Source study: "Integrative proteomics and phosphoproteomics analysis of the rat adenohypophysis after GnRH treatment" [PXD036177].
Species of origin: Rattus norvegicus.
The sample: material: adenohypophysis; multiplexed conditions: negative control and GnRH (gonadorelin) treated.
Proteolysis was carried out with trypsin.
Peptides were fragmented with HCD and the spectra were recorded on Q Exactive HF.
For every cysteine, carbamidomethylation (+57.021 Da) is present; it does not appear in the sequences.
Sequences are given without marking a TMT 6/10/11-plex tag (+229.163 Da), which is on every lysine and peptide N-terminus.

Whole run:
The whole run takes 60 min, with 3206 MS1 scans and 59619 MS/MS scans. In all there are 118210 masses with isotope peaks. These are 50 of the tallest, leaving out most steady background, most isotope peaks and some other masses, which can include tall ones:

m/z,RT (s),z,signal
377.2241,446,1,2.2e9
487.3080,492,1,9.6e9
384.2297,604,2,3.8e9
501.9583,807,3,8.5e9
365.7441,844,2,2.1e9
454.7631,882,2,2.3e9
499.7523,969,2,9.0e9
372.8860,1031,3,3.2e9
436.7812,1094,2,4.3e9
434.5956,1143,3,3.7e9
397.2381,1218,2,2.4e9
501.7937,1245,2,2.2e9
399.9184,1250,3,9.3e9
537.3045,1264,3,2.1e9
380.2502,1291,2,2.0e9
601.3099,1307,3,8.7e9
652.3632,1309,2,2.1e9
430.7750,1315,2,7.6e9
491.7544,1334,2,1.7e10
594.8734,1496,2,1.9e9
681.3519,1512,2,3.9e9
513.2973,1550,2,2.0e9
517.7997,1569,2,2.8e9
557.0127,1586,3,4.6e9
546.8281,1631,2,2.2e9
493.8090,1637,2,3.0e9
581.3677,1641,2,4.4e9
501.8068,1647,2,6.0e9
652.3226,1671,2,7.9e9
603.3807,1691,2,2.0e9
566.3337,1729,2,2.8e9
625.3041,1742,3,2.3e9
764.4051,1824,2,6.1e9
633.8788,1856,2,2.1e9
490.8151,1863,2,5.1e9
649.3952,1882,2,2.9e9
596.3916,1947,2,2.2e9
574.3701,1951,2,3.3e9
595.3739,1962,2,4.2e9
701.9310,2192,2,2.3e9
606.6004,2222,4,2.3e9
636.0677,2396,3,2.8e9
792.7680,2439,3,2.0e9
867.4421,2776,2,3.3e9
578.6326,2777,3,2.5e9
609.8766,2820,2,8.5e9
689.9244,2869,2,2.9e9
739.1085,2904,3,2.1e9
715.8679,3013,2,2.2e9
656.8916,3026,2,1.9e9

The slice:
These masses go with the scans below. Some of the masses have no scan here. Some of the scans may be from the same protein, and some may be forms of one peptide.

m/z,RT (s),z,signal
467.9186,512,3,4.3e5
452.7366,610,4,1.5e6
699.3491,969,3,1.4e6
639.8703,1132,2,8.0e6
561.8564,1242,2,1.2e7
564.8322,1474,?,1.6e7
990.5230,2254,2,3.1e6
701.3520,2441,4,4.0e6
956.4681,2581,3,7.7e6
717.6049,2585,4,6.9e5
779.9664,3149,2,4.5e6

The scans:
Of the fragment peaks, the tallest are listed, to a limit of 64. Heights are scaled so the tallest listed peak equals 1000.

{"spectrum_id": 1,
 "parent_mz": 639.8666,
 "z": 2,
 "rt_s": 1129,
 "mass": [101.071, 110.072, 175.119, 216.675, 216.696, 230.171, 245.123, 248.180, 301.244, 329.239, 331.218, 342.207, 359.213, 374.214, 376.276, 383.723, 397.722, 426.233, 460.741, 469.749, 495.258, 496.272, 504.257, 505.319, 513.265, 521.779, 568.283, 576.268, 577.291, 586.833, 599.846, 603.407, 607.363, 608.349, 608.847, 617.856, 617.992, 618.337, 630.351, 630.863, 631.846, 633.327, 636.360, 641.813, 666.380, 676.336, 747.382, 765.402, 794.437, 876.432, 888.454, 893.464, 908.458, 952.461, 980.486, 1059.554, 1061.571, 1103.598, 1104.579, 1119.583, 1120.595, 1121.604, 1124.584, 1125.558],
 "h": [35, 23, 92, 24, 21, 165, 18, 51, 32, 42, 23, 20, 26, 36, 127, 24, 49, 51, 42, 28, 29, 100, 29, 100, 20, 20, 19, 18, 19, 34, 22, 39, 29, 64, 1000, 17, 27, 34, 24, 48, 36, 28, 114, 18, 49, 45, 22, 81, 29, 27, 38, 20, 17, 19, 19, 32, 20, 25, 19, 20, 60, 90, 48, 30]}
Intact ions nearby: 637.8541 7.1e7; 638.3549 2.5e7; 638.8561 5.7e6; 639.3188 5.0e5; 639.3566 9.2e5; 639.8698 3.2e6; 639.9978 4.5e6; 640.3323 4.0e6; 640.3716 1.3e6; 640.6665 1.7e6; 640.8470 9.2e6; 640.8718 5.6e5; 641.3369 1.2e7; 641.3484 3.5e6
Identified fragments: 376.276 y1 +K, 603.407 y3 +NI, 331.218 b1 +T, 676.336 b4 +TED, 630.863 precursor-18^2, 230.171 intact tag
Likeliest peptide: TTEDNIK 0.85
From: Hsc70-interacting protein (St13, P50503)
Probable second peptide in the scan: EHLGQGSSQEMEK [z=3] - 496.272 b2, 505.319 y2, 636.360 y3, 666.380 b4, 765.402 y4, 794.437 b5, 893.464 y5, 980.486 y6

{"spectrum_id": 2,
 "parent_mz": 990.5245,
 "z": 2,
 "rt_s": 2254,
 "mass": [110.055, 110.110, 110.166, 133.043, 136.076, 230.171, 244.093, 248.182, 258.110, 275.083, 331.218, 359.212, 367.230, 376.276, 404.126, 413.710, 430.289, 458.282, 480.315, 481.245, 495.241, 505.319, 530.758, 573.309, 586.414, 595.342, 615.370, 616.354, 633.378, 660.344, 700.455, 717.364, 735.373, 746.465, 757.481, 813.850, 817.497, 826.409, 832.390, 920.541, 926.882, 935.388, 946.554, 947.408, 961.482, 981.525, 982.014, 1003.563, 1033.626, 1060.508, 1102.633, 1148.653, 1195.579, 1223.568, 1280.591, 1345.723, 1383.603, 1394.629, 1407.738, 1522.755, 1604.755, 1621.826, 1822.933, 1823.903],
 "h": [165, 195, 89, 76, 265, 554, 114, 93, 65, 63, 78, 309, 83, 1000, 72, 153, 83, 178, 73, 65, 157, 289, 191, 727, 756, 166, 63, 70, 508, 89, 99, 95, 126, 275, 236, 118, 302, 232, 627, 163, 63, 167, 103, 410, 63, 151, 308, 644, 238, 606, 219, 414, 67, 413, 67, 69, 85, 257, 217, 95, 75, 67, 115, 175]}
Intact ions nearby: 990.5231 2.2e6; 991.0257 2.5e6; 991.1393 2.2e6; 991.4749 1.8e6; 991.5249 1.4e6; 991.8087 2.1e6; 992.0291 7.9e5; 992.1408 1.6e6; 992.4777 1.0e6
Identified fragments: 376.276 y1 +K, 586.414 y3 +PI, 700.455 y4 +N, 757.481 y5 +G, 920.541 y6 +Y, 1033.626 y7 +I, 1148.653 y8 +D, 1407.738 y11 +SGN[+0.9840], 1522.755 y12 +D, 1621.826 y13 +V, 359.212 b1 +E, 458.282 b2 +V, 573.309 b3 +D, 660.344 b4 +S, 717.364 b5 +G, 832.390 b6 +N[+0.9840], 947.408 b7 +D, 1060.508 b8 +I, 1223.568 b9 +Y, 1280.591 b10 +G, 1394.629 b11 +N, 1604.755 b13 +PI, 331.218 a1, 430.289 a2, 981.525 precursor-18^2, 982.014 precursor-17^2, 136.076 Imm-Y, 230.171 intact tag
Likeliest peptide: EVDSGN[+0.9840]DIYGNPIK 0.99
From: Metalloproteinase inhibitor 2 (Timp2, P30121)

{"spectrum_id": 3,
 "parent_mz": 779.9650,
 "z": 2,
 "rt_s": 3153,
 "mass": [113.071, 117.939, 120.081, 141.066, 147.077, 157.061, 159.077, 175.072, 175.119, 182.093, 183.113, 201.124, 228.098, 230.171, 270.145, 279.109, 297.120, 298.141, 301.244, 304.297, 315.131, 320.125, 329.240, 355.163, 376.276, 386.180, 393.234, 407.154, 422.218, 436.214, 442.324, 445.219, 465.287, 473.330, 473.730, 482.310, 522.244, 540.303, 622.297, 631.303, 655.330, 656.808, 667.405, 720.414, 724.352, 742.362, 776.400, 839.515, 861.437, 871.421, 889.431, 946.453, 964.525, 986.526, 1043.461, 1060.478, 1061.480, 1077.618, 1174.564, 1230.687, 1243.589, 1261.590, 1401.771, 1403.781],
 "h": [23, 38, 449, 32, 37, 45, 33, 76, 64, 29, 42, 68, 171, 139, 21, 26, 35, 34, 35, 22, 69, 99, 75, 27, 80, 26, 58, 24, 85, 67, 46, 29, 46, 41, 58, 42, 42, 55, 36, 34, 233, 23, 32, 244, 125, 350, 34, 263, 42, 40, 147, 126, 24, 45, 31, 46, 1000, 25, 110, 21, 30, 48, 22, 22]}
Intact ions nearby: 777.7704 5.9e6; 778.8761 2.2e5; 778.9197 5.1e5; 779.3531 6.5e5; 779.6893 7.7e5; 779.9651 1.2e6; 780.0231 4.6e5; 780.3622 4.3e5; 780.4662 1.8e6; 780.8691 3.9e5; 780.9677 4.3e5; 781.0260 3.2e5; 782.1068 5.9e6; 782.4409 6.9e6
Identified fragments: 175.119 y1 +R, 482.310 y4 +PPL, 839.515 y7 +PFL, 1230.687 y10 +LYD, 329.240 b1 +V, 442.324 b2 +L, 720.414 b4 +YD, 1077.618 b7 +PFL, 465.287 y4-17, 301.244 a1, 120.081 Imm-F, 230.171 intact tag
Likeliest peptide: VLYDPFLPPLR 0.99
From: Carbonic anhydrase-related protein 11 (Ca11, F7FEL0)

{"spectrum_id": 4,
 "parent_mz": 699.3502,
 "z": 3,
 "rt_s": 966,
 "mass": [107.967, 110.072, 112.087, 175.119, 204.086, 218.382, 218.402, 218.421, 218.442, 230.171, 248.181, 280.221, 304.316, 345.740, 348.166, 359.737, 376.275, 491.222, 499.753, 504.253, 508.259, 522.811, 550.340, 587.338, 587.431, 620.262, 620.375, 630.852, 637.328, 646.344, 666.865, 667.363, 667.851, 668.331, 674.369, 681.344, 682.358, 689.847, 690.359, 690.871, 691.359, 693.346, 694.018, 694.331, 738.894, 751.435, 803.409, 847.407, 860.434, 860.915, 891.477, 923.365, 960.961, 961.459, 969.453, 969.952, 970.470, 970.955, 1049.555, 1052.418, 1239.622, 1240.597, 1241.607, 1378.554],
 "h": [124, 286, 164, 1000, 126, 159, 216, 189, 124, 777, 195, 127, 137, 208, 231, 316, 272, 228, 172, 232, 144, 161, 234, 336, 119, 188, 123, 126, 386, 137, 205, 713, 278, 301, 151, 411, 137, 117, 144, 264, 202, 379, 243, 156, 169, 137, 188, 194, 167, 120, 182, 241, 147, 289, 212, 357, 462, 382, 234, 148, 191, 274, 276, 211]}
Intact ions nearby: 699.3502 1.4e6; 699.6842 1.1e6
Identified fragments: 175.119 y1 +R, 491.222 y4 +NSD, 620.262 y5 +E, 923.365 y8 +SSE, 1052.418 y9 +E, 1378.554 y13, 587.431 b1 +K, 359.737 b2^2 +M, 522.811 b6^2, 587.338 b7^2 +E, 630.852 b8^2 +S, 674.369 b9^2 +S, 738.894 b10^2 +E, 803.409 b11^2 +E, 860.434 b12^2 +N, 961.459 b14^2 +SD, 693.346 precursor-18^3, 112.087 Imm-R-17, 230.171 intact tag
Likeliest peptide: KMPGTAESSEENSDR 0.99
From: Sorting nexin 29 (Tnfrsf17, D3ZKQ8)

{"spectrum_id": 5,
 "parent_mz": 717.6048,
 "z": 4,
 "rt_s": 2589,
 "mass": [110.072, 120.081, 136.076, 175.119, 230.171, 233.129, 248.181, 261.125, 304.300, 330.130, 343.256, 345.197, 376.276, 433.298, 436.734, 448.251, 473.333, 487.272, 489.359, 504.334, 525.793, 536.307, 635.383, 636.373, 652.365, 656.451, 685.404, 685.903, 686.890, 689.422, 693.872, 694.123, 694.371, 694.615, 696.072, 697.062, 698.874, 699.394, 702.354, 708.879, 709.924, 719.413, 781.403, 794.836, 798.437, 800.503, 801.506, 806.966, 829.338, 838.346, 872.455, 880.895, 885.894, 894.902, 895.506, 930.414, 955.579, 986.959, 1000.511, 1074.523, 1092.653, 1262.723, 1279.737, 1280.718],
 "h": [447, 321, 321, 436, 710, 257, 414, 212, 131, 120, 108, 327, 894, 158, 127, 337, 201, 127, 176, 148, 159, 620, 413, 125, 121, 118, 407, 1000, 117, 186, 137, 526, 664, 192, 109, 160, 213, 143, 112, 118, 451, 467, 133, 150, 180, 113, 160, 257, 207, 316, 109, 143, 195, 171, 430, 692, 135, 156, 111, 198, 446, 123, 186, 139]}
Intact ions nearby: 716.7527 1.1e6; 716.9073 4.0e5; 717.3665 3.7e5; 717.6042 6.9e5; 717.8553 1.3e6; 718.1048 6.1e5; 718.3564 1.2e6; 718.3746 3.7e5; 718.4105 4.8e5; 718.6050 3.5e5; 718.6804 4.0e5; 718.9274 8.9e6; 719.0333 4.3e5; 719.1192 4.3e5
Identified fragments: 376.276 y1 +K, 536.307 y2 +C, 635.383 y3 +V, 798.437 y4 +Y, 895.506 y5 +P, 448.251 y5^2, 1279.737 y9, 794.836 b12^2, 838.346 b13^2 +S, 894.902 b14^2 +I, 930.414 b15^2 +A, 986.959 b16^2 +L, 781.403 y4-17, 1262.723 y9-17, 829.338 b13-18^2, 885.894 b14-18^2, 110.072 Imm-H, 136.076 Imm-Y, 230.171 intact tag
Likeliest peptide: TESSGGWQNHDCSIALPYVCK 0.90
From: C-type mannose receptor 2 (Mrc2, Q4TU93)

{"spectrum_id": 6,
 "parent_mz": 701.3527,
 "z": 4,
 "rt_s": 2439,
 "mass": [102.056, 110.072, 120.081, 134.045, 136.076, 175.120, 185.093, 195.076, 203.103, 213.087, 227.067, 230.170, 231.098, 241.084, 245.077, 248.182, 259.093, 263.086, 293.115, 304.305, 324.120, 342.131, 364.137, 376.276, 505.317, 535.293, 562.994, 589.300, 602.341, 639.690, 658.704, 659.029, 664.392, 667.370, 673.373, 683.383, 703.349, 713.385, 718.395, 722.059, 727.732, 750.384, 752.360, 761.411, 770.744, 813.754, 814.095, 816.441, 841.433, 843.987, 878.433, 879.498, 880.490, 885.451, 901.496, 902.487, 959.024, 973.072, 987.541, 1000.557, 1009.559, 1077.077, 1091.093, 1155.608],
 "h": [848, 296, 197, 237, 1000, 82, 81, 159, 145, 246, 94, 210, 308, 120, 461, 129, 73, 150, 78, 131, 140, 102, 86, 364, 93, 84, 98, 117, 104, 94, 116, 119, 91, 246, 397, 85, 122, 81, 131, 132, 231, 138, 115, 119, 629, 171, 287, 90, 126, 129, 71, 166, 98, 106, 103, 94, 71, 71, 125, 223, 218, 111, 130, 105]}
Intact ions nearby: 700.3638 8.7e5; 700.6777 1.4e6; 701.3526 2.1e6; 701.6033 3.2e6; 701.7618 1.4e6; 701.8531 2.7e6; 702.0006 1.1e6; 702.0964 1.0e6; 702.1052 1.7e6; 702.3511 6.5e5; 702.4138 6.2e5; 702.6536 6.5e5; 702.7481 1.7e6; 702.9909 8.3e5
Identified fragments: 134.045 y1 +D, 263.086 y2 +E, 364.137 y3 +T, 843.987 b12^2, 562.994 b12^3, 959.024 b14^2 +ET, 639.690 b14^3, 1009.559 b15^2 +T, 673.373 b15^3, 1091.093 b16^2 +Y, 727.732 b16^3, 1155.608 b17^2 +E, 770.744 b17^3, 813.754 b18^3 +E, 245.077 y2-18, 505.317 b2-18, 1000.557 b15-18^2, 185.093 int(TT-18), 203.103 int(TT), 213.087 int(ET-18), 231.098 int(ET), 241.084 int(EE-18), 259.093 int(EE), 293.115 int(YE), 102.056 Imm-E, 110.072 Imm-H, 120.081 Imm-F, 136.076 Imm-Y, 230.170 intact tag, 814.095 b18^3 M+1
Likeliest peptide: HRPLPLLDRPFDETTYEETED 0.90
From: Serine palmitoyltransferase 2 (Sptlc2, Q3B7D2)

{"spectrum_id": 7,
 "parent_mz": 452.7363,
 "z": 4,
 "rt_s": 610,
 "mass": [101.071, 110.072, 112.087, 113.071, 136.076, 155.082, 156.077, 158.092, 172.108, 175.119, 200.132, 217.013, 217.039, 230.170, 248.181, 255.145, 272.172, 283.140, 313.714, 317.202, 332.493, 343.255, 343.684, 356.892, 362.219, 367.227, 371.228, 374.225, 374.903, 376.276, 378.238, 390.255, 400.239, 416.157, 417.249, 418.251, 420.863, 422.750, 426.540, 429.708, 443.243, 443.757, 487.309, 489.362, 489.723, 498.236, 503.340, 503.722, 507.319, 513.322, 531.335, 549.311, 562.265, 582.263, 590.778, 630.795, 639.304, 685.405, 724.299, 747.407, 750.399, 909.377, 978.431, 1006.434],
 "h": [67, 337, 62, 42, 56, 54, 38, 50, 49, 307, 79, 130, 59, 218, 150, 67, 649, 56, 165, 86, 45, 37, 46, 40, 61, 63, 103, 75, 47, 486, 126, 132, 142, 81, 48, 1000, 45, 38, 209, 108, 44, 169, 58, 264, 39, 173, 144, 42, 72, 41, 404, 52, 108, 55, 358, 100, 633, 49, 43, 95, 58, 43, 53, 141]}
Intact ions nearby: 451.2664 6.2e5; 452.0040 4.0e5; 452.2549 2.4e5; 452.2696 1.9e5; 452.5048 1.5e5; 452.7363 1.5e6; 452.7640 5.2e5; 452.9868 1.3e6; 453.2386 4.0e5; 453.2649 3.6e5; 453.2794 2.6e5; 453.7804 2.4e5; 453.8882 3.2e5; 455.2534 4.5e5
Identified fragments: 175.119 y1 +R, 272.172 y2 +P, 343.684 y5^2 +REE, 429.708 y7^2 +GD, 498.236 y8^2 +H, 332.493 y8^3, 562.265 y9^2 +Q, 590.778 y10^2 +G, 639.304 y11^2 +P, 426.540 y11^3, 317.202 b1 +S, 418.251 b2 +T, 531.335 b3 +I, 685.405 b5 +PG, 158.092 y1-17, 255.145 y2-17, 978.431 y8-17, 489.723 y8-17^2, 582.263 y10-17^2, 630.795 y11-17^2, 400.239 b2-18, 513.322 b3-18, 390.255 a2, 503.340 a3, 155.082 int(PG), 283.140 int(PGQ), 101.071 Imm-Q, 110.072 Imm-H, 112.087 Imm-R-17, 230.170 intact tag
Likeliest peptide: STIPGQHGDREEPR 0.99
From: ATP-binding cassette sub-family C member 5 (Abcc5, A6JSB4)

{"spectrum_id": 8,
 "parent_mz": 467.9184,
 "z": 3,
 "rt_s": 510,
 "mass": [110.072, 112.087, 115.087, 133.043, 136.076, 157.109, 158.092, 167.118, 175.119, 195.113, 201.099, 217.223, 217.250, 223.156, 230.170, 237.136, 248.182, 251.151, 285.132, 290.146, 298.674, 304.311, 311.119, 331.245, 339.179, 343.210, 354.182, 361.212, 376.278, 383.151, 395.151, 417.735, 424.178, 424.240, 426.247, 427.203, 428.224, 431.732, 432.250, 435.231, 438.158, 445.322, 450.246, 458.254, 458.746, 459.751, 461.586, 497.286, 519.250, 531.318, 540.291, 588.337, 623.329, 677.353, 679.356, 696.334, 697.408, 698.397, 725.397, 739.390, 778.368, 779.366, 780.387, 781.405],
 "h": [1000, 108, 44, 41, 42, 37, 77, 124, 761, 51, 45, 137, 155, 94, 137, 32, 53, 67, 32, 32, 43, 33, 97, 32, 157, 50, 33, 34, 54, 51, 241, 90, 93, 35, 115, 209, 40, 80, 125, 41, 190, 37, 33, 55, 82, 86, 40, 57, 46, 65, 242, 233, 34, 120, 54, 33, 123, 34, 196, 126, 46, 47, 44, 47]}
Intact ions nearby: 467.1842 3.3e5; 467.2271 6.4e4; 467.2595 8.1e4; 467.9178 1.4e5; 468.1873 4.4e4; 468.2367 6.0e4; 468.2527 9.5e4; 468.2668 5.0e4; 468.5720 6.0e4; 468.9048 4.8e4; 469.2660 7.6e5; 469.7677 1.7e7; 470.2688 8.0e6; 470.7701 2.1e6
Identified fragments: 175.119 y1 +R, 290.146 y2 +D, 427.203 y3 +H, 540.291 y4 +I, 677.353 y5 +H, 339.179 y5^2, 361.212 b1 +M, 432.250 b2 +A, 531.318 b3 +V, 588.337 b4 +G, 725.397 b5 +H, 431.732 b6^2 +H, 157.109 y1-18, 158.092 y1-17, 697.408 a5, 223.156 int(HI-28), 251.151 int(HI), 110.072 Imm-H, 112.087 Imm-R-17, 230.170 intact tag
Likeliest peptide: MAVGHHIHDR 0.99
From: Myeloid leukemia factor 1 (Mlf1, D3ZCQ9)

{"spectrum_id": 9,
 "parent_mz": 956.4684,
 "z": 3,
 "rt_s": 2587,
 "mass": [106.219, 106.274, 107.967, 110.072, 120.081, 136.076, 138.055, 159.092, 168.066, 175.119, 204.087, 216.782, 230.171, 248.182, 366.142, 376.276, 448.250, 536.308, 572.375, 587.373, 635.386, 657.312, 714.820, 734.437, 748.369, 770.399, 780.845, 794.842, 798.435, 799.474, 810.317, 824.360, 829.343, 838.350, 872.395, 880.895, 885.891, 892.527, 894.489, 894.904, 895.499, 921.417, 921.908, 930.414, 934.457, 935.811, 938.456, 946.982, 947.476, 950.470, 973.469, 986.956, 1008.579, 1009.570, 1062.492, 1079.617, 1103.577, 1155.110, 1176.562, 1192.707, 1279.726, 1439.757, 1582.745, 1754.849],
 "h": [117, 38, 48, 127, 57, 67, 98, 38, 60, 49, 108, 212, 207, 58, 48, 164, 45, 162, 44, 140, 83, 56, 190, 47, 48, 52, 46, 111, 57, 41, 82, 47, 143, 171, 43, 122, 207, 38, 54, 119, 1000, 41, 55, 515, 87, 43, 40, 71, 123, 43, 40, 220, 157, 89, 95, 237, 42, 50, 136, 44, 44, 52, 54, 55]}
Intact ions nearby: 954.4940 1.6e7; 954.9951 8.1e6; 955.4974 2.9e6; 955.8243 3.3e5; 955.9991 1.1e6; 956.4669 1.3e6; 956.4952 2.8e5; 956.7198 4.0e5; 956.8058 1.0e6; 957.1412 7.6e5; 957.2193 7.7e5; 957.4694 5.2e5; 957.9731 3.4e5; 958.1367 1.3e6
Same neutral mass as scan 5, in a different charge state and at about the same time. The peaks in common include scan 5's b16^2, y1, y2, y3, y4, y5, y5^2 and y9.
Identified fragments: 376.276 y1 +K, 536.308 y2 +C, 635.386 y3 +V, 798.435 y4 +Y, 895.499 y5 +P, 448.250 y5^2, 1008.579 y6 +L, 1079.617 y7 +A, 1192.707 y8 +I, 1279.726 y9 +S, 1439.757 y10 +C, 748.369 b6, 934.457 b7 +W, 1062.492 b8 +Q, 1176.562 b9 +N, 657.312 b10^2 +H, 714.820 b11^2 +D, 794.842 b12^2 +C, 838.350 b13^2 +S, 894.904 b14^2 +I, 930.414 b15^2 +A, 986.956 b16^2 +L, 829.343 b13-18^2, 885.891 b14-18^2, 921.417 b15-18^2, 921.908 b15-17^2, 950.470 precursor-18^3, 110.072 Imm-H, 136.076 Imm-Y, 159.092 Imm-W, 230.171 intact tag
Likeliest peptide: TESSGGWQNHDCSIALPYVCK 0.99
From: C-type mannose receptor 2 (Mrc2, Q4TU93)

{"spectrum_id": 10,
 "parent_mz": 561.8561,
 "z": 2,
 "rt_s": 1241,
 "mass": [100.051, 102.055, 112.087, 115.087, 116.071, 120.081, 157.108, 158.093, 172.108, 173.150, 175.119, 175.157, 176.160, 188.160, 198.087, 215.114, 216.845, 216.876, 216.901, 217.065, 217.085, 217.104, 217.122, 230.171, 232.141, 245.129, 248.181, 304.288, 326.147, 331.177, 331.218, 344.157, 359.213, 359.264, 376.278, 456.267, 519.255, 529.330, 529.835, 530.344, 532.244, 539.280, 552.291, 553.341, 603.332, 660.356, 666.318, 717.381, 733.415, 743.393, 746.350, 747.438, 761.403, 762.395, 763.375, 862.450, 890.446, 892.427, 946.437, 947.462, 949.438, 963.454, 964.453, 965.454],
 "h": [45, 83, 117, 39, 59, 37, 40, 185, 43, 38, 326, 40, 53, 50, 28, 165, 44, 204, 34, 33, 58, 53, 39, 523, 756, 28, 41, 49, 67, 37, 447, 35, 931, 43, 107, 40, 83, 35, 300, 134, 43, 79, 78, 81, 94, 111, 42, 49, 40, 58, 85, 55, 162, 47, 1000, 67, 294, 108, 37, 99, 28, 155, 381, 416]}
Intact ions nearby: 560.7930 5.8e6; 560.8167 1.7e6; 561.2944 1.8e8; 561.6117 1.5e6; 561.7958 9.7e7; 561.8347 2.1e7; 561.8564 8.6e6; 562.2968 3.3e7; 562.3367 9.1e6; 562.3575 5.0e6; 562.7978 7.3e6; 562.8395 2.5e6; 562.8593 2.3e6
Identified fragments: nothing assigned
Likeliest peptide: no reliable match
Part of the spectrum fits: EPFGTEGR [z=2] - 175.119 y1, 232.141 y2, 456.267 b2, 519.255 y5, 603.332 b3, 660.356 b4, 666.318 y6, 761.403 b5, 763.375 y7, 890.446 b6, 947.462 b7

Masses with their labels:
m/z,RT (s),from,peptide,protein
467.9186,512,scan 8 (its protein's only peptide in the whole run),MAVGHHIHDR,Mlf1 (rests on one peptide)
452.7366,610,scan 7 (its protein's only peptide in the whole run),STIPGQHGDREEPR,Abcc5 (rests on one peptide)
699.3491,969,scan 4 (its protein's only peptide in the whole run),KMPGTAESSEENSDR,Tnfrsf17 (rests on one peptide)
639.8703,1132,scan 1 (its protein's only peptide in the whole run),TTEDNIK,St13 (rests on one peptide)
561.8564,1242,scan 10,no label,-
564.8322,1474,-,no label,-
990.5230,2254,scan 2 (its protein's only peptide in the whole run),EVDSGN[+0.9840]DIYGNPIK,Timp2 (rests on one peptide)
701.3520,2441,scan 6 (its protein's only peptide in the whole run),HRPLPLLDRPFDETTYEETED,Sptlc2 (rests on one peptide)
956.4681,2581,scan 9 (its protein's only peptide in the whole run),TESSGGWQNHDCSIALPYVCK,Mrc2 (rests on one peptide)
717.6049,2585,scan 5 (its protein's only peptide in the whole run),TESSGGWQNHDCSIALPYVCK,Mrc2 (rests on one peptide)
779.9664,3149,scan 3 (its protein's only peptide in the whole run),VLYDPFLPPLR,Ca11 (rests on one peptide)